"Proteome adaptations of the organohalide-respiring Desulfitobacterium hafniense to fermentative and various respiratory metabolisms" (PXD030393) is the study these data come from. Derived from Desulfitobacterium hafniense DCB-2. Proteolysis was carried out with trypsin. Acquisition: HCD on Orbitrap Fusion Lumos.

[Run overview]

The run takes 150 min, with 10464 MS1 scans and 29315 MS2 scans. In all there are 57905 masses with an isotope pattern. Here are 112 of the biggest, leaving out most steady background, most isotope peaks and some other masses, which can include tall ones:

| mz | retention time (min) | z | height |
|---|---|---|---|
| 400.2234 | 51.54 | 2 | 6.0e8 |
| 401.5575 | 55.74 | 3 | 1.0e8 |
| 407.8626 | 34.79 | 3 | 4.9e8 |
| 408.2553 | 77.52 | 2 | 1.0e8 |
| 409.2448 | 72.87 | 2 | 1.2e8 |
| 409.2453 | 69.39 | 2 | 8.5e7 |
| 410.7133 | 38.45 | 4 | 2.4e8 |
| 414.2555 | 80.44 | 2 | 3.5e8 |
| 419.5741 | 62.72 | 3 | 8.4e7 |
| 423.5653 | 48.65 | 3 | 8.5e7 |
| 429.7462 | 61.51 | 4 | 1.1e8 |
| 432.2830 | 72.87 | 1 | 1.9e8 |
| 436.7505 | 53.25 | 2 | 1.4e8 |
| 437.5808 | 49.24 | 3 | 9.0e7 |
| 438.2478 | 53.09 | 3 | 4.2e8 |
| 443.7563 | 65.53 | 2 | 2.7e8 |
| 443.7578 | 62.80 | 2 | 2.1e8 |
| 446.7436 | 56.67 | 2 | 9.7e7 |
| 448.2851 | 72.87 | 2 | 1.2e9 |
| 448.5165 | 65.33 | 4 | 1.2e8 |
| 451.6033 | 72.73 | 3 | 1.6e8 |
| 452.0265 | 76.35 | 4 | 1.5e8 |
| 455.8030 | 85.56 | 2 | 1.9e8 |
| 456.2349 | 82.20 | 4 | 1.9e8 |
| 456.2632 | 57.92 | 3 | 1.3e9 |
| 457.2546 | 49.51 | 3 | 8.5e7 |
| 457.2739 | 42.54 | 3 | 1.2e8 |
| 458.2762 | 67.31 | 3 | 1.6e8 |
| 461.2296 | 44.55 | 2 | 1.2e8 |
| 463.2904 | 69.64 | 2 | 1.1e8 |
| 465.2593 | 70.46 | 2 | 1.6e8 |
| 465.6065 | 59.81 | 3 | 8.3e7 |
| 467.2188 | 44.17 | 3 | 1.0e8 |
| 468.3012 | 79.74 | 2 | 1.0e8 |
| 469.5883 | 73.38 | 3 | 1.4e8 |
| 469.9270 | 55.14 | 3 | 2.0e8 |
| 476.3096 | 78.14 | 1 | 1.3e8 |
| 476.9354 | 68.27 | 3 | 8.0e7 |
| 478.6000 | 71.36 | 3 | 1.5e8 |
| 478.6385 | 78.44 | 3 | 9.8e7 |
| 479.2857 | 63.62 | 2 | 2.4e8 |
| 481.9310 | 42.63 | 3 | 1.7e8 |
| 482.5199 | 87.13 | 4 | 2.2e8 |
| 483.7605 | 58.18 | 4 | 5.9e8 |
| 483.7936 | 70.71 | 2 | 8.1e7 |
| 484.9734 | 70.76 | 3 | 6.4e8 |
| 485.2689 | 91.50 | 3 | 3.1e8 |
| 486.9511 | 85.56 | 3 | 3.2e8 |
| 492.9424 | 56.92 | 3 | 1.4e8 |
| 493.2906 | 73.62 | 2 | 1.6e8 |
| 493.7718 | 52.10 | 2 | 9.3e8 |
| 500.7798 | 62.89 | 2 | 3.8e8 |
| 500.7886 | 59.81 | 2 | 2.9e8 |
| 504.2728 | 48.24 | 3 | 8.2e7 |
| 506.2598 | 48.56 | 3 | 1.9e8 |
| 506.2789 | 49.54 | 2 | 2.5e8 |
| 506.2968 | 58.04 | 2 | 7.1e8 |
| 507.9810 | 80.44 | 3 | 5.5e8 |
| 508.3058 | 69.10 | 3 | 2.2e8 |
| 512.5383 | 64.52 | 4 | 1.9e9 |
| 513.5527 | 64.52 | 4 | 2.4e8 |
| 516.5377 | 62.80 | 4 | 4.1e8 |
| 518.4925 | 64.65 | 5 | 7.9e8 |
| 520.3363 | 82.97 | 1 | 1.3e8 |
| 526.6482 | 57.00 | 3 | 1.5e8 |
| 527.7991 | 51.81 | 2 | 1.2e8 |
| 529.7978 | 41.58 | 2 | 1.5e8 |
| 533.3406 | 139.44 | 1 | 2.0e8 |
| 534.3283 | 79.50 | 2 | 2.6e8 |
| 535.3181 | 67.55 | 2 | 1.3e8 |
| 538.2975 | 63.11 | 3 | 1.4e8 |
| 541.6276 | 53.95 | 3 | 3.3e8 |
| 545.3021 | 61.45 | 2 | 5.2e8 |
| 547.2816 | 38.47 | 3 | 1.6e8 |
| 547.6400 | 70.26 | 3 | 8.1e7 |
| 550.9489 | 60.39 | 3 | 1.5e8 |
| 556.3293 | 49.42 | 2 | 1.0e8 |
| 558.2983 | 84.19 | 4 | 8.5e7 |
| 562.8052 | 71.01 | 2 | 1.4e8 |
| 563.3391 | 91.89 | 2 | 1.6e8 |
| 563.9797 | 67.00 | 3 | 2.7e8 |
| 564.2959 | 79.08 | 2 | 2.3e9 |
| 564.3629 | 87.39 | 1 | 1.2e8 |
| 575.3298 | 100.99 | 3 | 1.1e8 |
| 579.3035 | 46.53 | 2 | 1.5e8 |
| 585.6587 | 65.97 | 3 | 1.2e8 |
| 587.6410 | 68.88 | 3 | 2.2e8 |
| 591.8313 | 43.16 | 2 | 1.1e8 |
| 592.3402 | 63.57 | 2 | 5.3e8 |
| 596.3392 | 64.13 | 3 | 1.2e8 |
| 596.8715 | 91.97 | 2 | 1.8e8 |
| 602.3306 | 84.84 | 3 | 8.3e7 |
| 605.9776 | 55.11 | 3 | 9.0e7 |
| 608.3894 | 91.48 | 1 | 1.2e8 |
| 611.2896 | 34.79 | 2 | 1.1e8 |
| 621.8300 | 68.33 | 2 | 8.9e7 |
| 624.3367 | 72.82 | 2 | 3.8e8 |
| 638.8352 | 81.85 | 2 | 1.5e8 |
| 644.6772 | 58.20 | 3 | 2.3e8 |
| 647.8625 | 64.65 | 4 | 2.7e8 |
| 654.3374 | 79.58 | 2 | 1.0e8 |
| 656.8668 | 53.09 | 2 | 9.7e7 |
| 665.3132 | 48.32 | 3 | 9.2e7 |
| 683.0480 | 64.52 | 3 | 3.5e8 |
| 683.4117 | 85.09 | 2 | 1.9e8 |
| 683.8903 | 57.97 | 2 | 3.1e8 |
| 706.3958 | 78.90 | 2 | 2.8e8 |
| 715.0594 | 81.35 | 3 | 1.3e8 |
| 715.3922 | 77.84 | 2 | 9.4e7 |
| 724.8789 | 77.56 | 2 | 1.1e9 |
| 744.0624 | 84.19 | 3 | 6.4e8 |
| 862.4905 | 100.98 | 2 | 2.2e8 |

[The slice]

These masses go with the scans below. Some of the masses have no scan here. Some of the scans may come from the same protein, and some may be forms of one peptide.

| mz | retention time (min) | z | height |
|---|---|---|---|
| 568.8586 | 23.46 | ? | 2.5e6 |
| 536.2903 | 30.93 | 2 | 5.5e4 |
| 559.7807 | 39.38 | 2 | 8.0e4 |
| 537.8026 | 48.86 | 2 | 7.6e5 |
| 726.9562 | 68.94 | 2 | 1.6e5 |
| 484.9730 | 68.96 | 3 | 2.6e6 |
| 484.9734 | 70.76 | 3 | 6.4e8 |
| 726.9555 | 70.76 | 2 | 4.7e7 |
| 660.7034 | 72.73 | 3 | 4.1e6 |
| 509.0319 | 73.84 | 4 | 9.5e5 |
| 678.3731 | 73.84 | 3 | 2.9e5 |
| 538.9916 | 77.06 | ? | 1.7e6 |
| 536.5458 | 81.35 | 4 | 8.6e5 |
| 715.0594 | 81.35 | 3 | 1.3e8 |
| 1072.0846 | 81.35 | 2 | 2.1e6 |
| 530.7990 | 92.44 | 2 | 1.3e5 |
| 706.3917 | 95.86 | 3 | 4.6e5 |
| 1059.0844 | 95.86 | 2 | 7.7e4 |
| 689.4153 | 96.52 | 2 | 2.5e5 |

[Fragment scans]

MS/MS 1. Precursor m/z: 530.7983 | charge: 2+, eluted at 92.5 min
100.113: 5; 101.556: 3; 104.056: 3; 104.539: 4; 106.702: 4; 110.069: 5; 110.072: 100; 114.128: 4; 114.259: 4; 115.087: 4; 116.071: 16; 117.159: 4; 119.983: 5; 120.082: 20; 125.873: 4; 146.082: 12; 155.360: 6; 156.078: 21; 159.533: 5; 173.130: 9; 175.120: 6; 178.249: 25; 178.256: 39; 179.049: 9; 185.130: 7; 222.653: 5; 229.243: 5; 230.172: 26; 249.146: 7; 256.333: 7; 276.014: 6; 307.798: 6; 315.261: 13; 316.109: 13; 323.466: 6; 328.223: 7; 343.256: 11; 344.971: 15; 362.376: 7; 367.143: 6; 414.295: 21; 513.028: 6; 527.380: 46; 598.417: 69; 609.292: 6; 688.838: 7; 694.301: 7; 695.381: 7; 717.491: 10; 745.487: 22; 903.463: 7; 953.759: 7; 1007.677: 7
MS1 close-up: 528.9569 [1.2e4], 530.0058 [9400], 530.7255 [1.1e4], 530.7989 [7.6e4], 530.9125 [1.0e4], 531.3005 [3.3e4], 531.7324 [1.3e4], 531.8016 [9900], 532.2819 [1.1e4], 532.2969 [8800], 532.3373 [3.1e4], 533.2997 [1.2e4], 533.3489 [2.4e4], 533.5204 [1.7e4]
Top candidate: [+229.1629]-IALAFHC[+57.0215] (prob. 0.95)
From: 5-formyltetrahydrofolate cyclo-ligase (Dhaf_1395, B8G2D3)
Matched peaks:
y1	179.049
y2	316.109
b1	343.256
b2	414.295
b3	527.380
b4	598.417
b5	745.487
a1	315.261
a5	717.491
AL internal	185.130
H immonium	110.072
F immonium	120.082
tag ion	230.172

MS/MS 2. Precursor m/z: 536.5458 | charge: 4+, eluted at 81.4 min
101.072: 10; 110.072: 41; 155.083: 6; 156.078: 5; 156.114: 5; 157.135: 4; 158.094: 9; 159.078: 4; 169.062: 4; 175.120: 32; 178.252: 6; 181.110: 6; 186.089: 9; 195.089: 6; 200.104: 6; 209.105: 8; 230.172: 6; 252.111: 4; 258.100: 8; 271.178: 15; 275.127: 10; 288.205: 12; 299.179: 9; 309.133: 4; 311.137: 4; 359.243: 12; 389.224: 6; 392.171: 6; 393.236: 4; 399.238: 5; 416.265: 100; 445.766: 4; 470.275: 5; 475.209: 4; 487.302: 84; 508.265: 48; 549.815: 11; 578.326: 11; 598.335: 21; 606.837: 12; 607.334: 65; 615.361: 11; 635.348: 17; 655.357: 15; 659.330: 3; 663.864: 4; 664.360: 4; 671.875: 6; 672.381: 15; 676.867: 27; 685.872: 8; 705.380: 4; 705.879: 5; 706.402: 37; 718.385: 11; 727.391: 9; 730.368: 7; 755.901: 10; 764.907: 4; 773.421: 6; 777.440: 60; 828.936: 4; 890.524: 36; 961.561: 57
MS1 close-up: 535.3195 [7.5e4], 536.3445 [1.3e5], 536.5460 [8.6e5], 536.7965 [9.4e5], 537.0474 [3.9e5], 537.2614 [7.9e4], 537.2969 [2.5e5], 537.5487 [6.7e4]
Top candidate: [+229.1629]-YDVVALAHGGGTTGQAGALR (prob. 0.99)
From: Small ribosomal subunit protein uS9 (rpsI, B8FW05)
Matched peaks:
y1	175.120
y2	288.205
y3	359.243
y4	416.265
y5	487.302
y6	615.361
y7	672.381
b1	393.236
b2	508.265
b3	607.334
b4	706.402
b5	777.440
b6	890.524
b7	961.561
b8++	549.815
b9++	578.326
b10++	606.837
b11++	635.348
b12++	685.872
b14++	764.907
b15++	828.936
y1-NH3	158.094
y2-NH3	271.178
y4-NH3	399.238
y5-NH3	470.275
y6-NH3	598.335
y7-NH3	655.357
b12-H2O++	676.867
b13-H2O++	727.391
b14-H2O++	755.901
GT internal	159.078
AH-CO internal	181.110
GQ internal	186.089
HG internal	195.089
QA internal	200.104
AH internal	209.105
HGG internal	252.111
HGGG internal	309.133
Q immonium	101.072
H immonium	110.072
tag ion	230.172

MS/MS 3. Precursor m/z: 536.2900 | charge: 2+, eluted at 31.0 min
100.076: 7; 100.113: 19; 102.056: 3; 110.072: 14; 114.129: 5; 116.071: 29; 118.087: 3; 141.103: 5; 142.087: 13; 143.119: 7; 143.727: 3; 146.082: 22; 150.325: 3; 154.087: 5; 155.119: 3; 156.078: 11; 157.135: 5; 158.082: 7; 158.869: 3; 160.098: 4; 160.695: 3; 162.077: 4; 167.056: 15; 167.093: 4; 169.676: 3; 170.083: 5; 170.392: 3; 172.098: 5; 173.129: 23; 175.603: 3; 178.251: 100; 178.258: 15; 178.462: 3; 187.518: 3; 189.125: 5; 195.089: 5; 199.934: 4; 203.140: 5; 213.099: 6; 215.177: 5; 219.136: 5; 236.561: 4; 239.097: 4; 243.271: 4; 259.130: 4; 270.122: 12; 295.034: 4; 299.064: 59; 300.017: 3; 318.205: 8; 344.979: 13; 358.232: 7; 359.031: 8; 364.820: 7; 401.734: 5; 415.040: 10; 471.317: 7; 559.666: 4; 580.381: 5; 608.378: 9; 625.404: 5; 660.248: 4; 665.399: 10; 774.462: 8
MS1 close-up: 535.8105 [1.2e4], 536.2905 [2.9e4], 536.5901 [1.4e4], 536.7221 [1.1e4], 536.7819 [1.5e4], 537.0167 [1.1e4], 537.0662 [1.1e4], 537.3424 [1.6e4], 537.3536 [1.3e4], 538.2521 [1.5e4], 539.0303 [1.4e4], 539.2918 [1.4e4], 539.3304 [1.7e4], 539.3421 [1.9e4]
Top candidate: [+229.1629]-AGLHGHGGH (prob. 0.85)
From: Dinitrogenase iron-molybdenum cofactor biosynthesis protein (Dhaf_1982, B8FRA7)
Matched peaks:
y1	156.078
y2	213.099
y3	270.122
b2	358.232
b3	471.317
b4	608.378
b5	665.399
b6++	401.734
y2-H2O	195.089
a4	580.381
H immonium	110.072

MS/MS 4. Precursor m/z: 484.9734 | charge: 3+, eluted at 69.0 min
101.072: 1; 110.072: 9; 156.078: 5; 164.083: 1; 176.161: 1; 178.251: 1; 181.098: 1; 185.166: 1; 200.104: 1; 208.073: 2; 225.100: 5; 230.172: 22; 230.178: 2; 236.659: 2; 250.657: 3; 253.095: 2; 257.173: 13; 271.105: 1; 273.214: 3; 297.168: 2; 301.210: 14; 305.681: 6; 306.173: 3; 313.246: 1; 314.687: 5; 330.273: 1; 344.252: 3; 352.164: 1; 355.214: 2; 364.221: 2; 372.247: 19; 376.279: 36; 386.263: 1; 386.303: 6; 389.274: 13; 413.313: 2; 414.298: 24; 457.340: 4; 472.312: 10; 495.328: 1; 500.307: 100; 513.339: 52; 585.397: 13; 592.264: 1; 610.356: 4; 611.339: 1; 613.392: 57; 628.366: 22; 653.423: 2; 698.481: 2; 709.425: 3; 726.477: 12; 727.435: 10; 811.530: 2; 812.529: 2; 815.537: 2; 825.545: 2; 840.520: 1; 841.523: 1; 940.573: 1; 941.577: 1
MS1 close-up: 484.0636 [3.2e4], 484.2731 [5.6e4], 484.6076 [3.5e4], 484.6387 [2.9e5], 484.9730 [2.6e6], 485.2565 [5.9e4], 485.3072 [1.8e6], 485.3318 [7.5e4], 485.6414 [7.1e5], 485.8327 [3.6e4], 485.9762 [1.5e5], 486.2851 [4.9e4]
Top candidate: [+229.1629]-AAQIIVDHK[+229.1629] (prob. 0.99)
From: Dinitrogenase iron-molybdenum cofactor biosynthesis protein (Dhaf_1982, B8FRA7)
Matched peaks:
y1	376.279
y2	513.339
y2++	257.173
y3	628.366
y3++	314.687
y4	727.435
y4++	364.221
y5	840.520
b1	301.210
b2	372.247
b3	500.307
b4	613.392
b5	726.477
b6	825.545
b7	940.573
y2-H2O	495.328
y3-H2O	610.356
y3-NH3	611.339
y3-H2O++	305.681
y3-NH3++	306.173
y4-H2O	709.425
y4-H2O++	355.214
a1	273.214
a2	344.252
a3	472.312
a4	585.397
a5	698.481
AQ internal	200.104
DH-CO internal	225.100
DH internal	253.095
VDH internal	352.164
Q immonium	101.072
H immonium	110.072
tag ion	230.172
y5 13C	841.523
b7 13C	941.577

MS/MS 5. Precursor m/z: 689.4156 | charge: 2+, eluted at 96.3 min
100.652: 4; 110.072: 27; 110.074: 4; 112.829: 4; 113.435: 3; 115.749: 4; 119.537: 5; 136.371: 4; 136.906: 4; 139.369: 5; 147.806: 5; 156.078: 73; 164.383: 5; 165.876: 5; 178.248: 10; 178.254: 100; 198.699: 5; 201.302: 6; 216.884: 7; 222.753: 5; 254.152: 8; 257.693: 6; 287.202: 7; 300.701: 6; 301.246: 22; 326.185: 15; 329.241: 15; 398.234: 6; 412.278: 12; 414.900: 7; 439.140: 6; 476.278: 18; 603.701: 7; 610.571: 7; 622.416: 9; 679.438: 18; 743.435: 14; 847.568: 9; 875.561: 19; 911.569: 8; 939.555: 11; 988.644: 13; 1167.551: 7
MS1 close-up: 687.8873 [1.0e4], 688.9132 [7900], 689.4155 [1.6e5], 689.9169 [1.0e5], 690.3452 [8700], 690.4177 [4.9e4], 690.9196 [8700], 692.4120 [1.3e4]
Top candidate: [+229.1629]-VM[+15.9949]PIGPVIGLH (prob. 0.99)
From: DegV family protein (Dhaf_2385, B8FTI0)
Matched peaks:
y1	156.078
y3	326.185
b1	329.241
b2	476.278
b5	743.435
b7	939.555
b2-CH4SO	412.278
b4-CH4SO	622.416
b5-CH4SO	679.438
b7-CH4SO	875.561
b8-CH4SO	988.644
a1	301.246
a7	911.569
GPV internal	254.152
H immonium	110.072

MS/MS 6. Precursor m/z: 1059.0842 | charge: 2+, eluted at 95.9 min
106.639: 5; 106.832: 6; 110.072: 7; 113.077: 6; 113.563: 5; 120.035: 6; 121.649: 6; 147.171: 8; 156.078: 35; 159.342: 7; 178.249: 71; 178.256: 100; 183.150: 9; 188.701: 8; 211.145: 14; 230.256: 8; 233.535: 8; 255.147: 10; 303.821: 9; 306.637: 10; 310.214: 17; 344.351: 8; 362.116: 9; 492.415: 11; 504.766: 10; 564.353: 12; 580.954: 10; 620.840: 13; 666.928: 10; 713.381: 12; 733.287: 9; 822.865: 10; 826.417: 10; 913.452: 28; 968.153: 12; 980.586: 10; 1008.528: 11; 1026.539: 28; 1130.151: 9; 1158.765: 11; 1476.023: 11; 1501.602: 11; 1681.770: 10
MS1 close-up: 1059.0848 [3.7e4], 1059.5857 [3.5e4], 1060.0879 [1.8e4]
Top candidate: [+229.1629]-YSTTGSSLLTNAQPLVVH (prob. 0.90)
From: Amidophosphoribosyltransferase (purF, B8FP02)
Matched peaks:
y1	156.078
y2	255.147
y5	564.353
b6	826.417
b7	913.452
b8	1026.539
b8-H2O	1008.528
PLV internal	310.214
H immonium	110.072

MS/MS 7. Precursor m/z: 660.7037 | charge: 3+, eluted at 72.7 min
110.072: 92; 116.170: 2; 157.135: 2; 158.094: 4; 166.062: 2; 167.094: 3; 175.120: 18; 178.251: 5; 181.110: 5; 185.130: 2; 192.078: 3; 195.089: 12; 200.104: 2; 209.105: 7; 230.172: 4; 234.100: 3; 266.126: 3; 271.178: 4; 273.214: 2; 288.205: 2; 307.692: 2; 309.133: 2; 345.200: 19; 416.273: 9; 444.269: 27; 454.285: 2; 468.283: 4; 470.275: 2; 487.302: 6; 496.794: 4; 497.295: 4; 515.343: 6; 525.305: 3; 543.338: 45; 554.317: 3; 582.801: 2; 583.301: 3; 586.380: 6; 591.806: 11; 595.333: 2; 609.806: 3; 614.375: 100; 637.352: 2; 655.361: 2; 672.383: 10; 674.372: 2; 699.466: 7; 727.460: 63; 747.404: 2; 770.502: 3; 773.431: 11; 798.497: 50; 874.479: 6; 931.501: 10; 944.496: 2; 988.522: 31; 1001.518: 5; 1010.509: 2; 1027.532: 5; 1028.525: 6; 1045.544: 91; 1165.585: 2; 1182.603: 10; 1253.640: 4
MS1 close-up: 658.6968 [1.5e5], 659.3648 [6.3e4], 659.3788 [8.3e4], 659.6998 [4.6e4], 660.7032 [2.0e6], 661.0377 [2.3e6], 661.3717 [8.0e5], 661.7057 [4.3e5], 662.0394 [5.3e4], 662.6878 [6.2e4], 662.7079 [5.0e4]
Relative to scan 2, the neutral mass is about 163.06 Da lighter. Recurring here: scan 2's y1, y2, y5 and y7. Moved by the same mass: scan 2's b2 to 345.200 (b1 here), b3 to 444.269 (b2 here), b4 to 543.338 (b3 here), b5 to 614.375 (b4 here), b6 to 727.460 (b5 here).
Top candidate: [+229.1629]-DVVALAHGGGTTGQAGALR (prob. 0.99)
From: Small ribosomal subunit protein uS9 (rpsI, B8FW05)
Matched peaks:
y1	175.120
y2	288.205
y5	487.302
y7	672.383
y8	773.431
y9	874.479
y10	931.501
y11	988.522
y12	1045.544
y13	1182.603
y13++	591.806
y14	1253.640
b1	345.200
b2	444.269
b3	543.338
b4	614.375
b5	727.460
b6	798.497
b7++	468.283
b8++	496.794
b9++	525.305
b14++	747.404
y1-NH3	158.094
y2-NH3	271.178
y5-NH3	470.275
y7-NH3	655.361
y12-H2O	1027.532
y12-NH3	1028.525
y13-NH3	1165.585
y13-H2O++	582.801
b11-H2O++	595.333
b13-H2O++	674.372
a2	416.273
a3	515.343
a4	586.380
a5	699.466
a6	770.502
AL-CO internal	157.135
HG-CO internal	167.094
AH-CO internal	181.110
AL internal	185.130
HG internal	195.089
QA internal	200.104
AH internal	209.105
AHG internal	266.126
HGGG internal	309.133
H immonium	110.072
tag ion	230.172
b8++ 13C	497.295
y13-H2O++ 13C	583.301

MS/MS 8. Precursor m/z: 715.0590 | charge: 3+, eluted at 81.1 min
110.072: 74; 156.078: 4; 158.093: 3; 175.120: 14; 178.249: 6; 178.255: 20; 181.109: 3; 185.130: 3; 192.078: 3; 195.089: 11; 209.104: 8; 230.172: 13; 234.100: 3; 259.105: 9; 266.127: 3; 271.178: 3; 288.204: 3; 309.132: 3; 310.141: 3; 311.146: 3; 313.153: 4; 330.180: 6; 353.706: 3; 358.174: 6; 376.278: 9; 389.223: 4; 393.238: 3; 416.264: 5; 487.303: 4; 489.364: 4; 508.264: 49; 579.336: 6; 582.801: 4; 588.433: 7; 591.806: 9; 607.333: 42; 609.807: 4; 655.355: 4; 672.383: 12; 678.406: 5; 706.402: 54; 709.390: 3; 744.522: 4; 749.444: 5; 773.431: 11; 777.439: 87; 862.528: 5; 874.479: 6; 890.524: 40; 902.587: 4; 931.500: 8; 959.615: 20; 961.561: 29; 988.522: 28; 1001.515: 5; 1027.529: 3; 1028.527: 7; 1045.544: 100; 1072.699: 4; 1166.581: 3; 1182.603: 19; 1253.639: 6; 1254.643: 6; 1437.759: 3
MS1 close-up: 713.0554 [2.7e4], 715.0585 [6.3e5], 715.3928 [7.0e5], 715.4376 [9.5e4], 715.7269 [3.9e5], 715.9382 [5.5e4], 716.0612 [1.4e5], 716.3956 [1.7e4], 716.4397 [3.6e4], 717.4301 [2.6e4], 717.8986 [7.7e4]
The same neutral mass as scan 2, in a different charge state and at about the same time. Shared peaks include scan 2's b5, b6, b7, y1, y2, y4, y5 and y7.
Top candidate: [+229.1629]-YDVVALAHGGGTTGQAGALR (prob. 0.99)
From: Small ribosomal subunit protein uS9 (rpsI, B8FW05)
Matched peaks:
y1	175.120
y2	288.204
y4	416.264
y5	487.303
y7	672.383
y8	773.431
y9	874.479
y10	931.500
y11	988.522
y12	1045.544
y13	1182.603
y13++	591.806
y14	1253.639
y16	1437.759
b1	393.238
b2	508.264
b3	607.333
b4	706.402
b5	777.439
b6	890.524
b7	961.561
y1-NH3	158.093
y2-NH3	271.178
y7-NH3	655.355
y12-H2O	1027.529
y12-NH3	1028.527
y13-H2O++	582.801
a3	579.336
a4	678.406
a5	749.444
a6	862.528
AH-CO internal	181.109
AL internal	185.130
HG internal	195.089
AH internal	209.104
AHG internal	266.127
HGGG internal	309.132
TGQA internal	358.174
H immonium	110.072
tag ion	230.172
y14 13C	1254.643

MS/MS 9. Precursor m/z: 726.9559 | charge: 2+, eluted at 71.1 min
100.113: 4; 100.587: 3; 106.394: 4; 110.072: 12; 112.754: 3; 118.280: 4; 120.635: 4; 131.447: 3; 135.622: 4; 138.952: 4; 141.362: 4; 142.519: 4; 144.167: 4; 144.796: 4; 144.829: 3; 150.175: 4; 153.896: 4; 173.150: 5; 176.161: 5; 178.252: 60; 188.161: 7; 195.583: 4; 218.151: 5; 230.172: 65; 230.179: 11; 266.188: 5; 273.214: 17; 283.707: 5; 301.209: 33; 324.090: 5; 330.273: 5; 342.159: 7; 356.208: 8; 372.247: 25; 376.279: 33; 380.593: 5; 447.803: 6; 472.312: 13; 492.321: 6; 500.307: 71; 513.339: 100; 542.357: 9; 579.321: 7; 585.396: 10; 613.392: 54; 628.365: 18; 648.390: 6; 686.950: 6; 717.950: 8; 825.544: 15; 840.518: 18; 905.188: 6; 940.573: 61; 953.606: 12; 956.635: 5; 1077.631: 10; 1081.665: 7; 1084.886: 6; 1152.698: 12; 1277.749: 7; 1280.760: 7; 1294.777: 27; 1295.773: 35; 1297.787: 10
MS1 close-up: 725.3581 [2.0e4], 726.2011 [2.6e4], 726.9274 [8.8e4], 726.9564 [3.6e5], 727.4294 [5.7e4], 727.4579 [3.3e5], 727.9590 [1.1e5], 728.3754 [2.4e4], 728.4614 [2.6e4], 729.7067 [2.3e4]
The same neutral mass as scan 4, at another charge, but 2 min later. Shared peaks include scan 4's b3, b4, b6, b7, y1, y2, y3 and y5.
Top candidate: [+229.1629]-AAQIIVDHK[+229.1629] (prob. 0.99)
From: Dinitrogenase iron-molybdenum cofactor biosynthesis protein (Dhaf_1982, B8FRA7)
Matched peaks:
y1	376.279
y2	513.339
y3	628.365
y5	840.518
y6	953.606
y7	1081.665
y8	1152.698
b1	301.209
b2	372.247
b3	500.307
b4	613.392
b6	825.544
b7	940.573
b8	1077.631
a1	273.214
a3	472.312
a4	585.396
p-H2O++	717.950
H immonium	110.072
tag ion	230.172

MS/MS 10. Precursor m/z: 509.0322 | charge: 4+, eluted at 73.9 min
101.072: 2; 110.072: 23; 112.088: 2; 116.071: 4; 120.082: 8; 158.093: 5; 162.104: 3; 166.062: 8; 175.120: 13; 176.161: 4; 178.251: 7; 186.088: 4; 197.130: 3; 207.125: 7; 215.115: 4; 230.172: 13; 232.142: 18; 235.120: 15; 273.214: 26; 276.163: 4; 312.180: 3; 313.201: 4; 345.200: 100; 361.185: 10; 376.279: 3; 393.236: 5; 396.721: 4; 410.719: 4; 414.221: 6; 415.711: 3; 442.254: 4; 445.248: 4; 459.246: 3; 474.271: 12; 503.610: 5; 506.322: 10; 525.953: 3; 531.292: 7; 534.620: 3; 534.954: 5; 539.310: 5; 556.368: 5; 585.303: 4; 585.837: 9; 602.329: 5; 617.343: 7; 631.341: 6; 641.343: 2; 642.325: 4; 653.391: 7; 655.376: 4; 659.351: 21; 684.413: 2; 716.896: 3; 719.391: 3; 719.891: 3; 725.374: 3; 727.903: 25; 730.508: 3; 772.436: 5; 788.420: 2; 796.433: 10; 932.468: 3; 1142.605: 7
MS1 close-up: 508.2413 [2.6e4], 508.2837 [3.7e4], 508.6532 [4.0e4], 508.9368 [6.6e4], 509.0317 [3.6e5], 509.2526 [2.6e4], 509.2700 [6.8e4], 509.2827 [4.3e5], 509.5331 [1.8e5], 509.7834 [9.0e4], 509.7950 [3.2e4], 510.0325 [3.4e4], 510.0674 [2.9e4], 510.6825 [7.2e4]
Top candidate: [+229.1629]-DPHGVRPLC[+57.0215]IGQLEGR (prob. 0.99)
From: Amidophosphoribosyltransferase (purF, B8FP02)
Matched peaks:
y1	175.120
y2	232.142
y3	361.185
y4	474.271
y5	602.329
y6	659.351
y7	772.436
y8	932.468
y10	1142.605
y13++	727.903
y14++	796.433
y14+++	531.292
b1	345.200
b2	442.254
b9++	631.341
y1-NH3	158.093
y2-NH3	215.115
y5-NH3	585.303
y6-H2O	641.343
y6-NH3	642.325
y13-NH3++	719.391
GQ internal	186.088
PH-CO internal	207.125
PH internal	235.120
GVR internal	313.201
Q immonium	101.072
H immonium	110.072
R-NH3 immonium	112.088
tag ion	230.172
y13-NH3++ 13C	719.891

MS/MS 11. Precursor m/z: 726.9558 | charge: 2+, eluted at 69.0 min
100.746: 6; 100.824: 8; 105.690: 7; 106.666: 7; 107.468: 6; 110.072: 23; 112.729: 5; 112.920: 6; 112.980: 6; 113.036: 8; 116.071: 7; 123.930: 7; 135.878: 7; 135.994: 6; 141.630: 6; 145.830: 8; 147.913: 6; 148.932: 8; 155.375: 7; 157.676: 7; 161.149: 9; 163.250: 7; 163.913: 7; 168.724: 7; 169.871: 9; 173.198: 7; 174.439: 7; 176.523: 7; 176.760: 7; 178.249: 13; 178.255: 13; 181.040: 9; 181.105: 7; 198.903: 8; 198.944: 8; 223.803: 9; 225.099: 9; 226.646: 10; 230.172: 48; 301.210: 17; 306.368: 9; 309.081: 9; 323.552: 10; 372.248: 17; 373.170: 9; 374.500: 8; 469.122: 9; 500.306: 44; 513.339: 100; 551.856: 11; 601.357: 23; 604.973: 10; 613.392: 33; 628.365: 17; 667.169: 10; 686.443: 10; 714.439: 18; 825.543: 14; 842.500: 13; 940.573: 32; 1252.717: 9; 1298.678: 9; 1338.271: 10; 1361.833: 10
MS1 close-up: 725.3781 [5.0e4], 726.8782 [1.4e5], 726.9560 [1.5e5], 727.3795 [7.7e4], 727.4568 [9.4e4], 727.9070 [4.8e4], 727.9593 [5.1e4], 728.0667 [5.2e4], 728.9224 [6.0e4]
The same precursor as scan 9, but 2 min earlier. The peaks in common include scan 9's b1, b2, b3, b4, b6, b7, y2 and y3.
Top candidate: [+229.1629]-AAQIIVDHK[+229.1629] (prob. 0.99)
From: Dinitrogenase iron-molybdenum cofactor biosynthesis protein (Dhaf_1982, B8FRA7)
Matched peaks:
y2	513.339
y3	628.365
b1	301.210
b2	372.248
b3	500.306
b4	613.392
b6	825.543
b7	940.573
H immonium	110.072
tag ion	230.172

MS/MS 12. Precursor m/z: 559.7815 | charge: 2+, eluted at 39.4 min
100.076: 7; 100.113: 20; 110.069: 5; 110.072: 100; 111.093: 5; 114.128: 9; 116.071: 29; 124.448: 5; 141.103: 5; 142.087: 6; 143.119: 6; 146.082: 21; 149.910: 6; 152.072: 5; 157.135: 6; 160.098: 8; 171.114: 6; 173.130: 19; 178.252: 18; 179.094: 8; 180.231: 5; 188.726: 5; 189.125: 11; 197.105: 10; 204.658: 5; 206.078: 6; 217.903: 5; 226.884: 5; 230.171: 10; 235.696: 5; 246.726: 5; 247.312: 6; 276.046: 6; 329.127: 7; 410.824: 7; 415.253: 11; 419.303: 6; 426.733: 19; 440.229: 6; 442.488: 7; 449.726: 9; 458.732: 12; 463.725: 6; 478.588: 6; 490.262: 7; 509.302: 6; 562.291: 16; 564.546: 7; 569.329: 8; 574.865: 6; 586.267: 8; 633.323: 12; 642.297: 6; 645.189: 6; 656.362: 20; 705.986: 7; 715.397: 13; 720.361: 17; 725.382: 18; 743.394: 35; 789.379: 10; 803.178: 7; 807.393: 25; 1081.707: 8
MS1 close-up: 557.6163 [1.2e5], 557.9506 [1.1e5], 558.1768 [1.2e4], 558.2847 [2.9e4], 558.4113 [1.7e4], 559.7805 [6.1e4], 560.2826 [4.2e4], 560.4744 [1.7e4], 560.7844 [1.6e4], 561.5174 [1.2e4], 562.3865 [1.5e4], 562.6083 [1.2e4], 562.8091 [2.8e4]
Top candidate: [+229.1629]-GGAM[+15.9949]ASSHVG (prob. 0.98)
From: UPF0210 protein Dhaf_1127 (Dhaf_1127, B8FZW3)
Matched peaks:
b3	415.253
b4	562.291
b5	633.323
b6	720.361
b7	807.393
b5-CH4SO	569.329
b6-CH4SO	656.362
b7-CH4SO	743.394
b7-H2O	789.379
b8-H2O++	463.725
H immonium	110.072
tag ion	230.171

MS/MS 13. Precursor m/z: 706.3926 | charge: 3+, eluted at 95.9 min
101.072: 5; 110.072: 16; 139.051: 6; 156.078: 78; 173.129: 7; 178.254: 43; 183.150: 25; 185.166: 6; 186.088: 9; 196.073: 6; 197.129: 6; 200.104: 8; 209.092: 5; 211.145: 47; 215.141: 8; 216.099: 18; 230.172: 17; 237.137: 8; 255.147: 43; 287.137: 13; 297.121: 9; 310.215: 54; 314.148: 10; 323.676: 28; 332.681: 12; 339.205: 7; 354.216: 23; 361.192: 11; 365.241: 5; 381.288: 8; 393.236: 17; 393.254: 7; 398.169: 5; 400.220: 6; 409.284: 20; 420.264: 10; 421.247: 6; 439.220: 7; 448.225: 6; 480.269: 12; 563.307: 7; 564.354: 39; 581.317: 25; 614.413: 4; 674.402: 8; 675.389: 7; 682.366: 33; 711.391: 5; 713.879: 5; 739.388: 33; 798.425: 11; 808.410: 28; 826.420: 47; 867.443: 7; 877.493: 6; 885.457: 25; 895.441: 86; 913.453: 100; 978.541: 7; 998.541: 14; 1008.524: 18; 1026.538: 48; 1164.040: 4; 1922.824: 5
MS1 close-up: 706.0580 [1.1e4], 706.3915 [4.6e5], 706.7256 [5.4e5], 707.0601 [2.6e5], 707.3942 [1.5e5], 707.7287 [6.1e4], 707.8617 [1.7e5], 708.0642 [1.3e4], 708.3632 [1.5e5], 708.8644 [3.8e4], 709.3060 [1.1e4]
Same neutral mass as scan 6, at another charge and at about the same time. Recurring here: scan 6's b6, b7, b8, y1, y2 and y5.
Top candidate: [+229.1629]-YSTTGSSLLTNAQPLVVH (prob. 0.99)
From: Amidophosphoribosyltransferase (purF, B8FP02)
Matched peaks:
y1	156.078
y2	255.147
y3	354.216
y5	564.354
y8	877.493
y9	978.541
b1	393.236
b2	480.269
b3	581.317
b4	682.366
b5	739.388
b6	826.420
b7	913.453
b8	1026.538
y2-H2O	237.137
y6-NH3	675.389
b3-H2O	563.307
b6-H2O	808.410
b7-H2O	895.441
b8-H2O	1008.524
a1	365.241
a5	711.391
a6	798.425
a7	885.457
a8	998.541
PL-CO internal	183.150
NA internal	186.088
LT-H2O internal	197.129
AQ internal	200.104
PL internal	211.145
LT internal	215.141
TN internal	216.099
TNA internal	287.137
PLV internal	310.215
NAQ internal	314.148
QPL internal	339.205
LTNA internal	400.220
PLVV internal	409.284
Q immonium	101.072
H immonium	110.072
tag ion	230.172

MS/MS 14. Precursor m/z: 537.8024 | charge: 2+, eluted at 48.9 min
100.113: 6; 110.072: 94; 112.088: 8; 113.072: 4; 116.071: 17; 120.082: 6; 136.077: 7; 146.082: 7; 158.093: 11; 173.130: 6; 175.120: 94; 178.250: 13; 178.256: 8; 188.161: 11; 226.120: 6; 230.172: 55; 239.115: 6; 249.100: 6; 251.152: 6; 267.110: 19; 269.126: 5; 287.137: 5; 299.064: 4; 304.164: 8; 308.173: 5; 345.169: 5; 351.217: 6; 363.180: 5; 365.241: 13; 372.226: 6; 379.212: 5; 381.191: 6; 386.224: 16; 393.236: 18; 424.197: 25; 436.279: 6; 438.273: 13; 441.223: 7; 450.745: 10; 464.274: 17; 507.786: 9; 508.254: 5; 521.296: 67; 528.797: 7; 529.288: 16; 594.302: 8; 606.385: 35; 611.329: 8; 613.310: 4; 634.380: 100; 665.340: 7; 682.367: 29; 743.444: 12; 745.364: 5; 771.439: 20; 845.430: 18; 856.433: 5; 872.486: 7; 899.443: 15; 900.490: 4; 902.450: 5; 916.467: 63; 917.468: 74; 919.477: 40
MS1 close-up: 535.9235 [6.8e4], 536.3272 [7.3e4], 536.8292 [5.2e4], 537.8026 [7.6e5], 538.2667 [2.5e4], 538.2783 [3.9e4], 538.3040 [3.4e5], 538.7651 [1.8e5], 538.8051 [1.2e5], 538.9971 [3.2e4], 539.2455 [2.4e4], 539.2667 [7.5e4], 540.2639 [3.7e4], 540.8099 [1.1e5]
Top candidate: [+229.1629]-YAGLHER (prob. 0.99)
From: Arginase (Dhaf_0755, B8FW33)
Matched peaks:
y1	175.120
y2	304.164
y3	441.223
y5	611.329
y6	682.367
b1	393.236
b2	464.274
b3	521.296
b4	634.380
b5	771.439
b5++	386.224
b6	900.490
b6++	450.745
y1-NH3	158.093
y2-NH3	287.137
y3-NH3	424.197
y5-NH3	594.302
y6-NH3	665.340
a1	365.241
a2	436.279
a4	606.385
a5	743.444
a6	872.486
p-H2O++	528.797
p-NH3++	529.288
HE-CO internal	239.115
HE-H2O internal	249.100
LH internal	251.152
HE internal	267.110
GLH internal	308.173
AGLH internal	379.212
H immonium	110.072
R-NH3 immonium	112.088
Y immonium	136.077
tag ion	230.172

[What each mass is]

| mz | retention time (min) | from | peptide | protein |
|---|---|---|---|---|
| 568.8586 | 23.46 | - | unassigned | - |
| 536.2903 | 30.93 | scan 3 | [+229.1629]-AGLHGHGGH | Dinitrogenase iron-molybdenum cofactor biosynthesis protein (B8FRA7) |
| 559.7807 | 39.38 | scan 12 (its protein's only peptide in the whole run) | [+229.1629]-GGAM[+15.9949]ASSHVG | UPF0210 protein Dhaf_1127 (B8FZW3) (rests on one peptide) |
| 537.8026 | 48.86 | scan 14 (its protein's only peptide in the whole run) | [+229.1629]-YAGLHER | Arginase (B8FW33) (rests on one peptide) |
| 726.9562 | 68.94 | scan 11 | [+229.1629]-AAQIIVDHK[+229.1629] | Dinitrogenase iron-molybdenum cofactor biosynthesis protein (B8FRA7) |
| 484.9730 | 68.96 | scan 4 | [+229.1629]-AAQIIVDHK[+229.1629] | Dinitrogenase iron-molybdenum cofactor biosynthesis protein (B8FRA7) |
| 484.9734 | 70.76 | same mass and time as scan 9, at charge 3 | [+229.1629]-AAQIIVDHK[+229.1629] | Dinitrogenase iron-molybdenum cofactor biosynthesis protein (B8FRA7) |
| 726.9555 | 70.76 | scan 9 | [+229.1629]-AAQIIVDHK[+229.1629] | Dinitrogenase iron-molybdenum cofactor biosynthesis protein (B8FRA7) |
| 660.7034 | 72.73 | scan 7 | [+229.1629]-DVVALAHGGGTTGQAGALR | rpsI |
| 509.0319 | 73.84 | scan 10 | [+229.1629]-DPHGVRPLC[+57.0215]IGQLEGR | purF |
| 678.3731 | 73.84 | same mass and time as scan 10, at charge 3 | [+229.1629]-DPHGVRPLC[+57.0215]IGQLEGR | purF |
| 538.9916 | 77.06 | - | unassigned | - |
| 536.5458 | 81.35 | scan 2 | [+229.1629]-YDVVALAHGGGTTGQAGALR | rpsI |
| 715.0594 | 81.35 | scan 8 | [+229.1629]-YDVVALAHGGGTTGQAGALR | rpsI |
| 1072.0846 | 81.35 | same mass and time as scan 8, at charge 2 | [+229.1629]-YDVVALAHGGGTTGQAGALR | rpsI |
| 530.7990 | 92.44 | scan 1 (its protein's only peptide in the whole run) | [+229.1629]-IALAFHC[+57.0215] | 5-formyltetrahydrofolate cyclo-ligase (B8G2D3) (rests on one peptide) |
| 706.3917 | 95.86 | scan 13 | [+229.1629]-YSTTGSSLLTNAQPLVVH | purF |
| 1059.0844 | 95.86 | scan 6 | [+229.1629]-YSTTGSSLLTNAQPLVVH | purF |
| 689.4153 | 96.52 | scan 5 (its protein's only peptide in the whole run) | [+229.1629]-VM[+15.9949]PIGPVIGLH | DegV family protein (B8FTI0) (rests on one peptide) |

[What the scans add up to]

- Scans 2, 7 and 8: 2 peptides of Small ribosomal subunit protein uS9 (rpsI, B8FW05). These scans cover residues 62-81 of its 131 residues.
- Scans 3, 4, 9 and 11: 2 peptides of Dinitrogenase iron-molybdenum cofactor biosynthesis protein (Dhaf_1982, B8FRA7). These scans cover residues 54-62 and 114-122 of its 122 residues.
- Scans 6, 10 and 13: 2 peptides of Amidophosphoribosyltransferase (purF, B8FP02). These scans cover residues 88-105 and 187-202 of its 472 residues.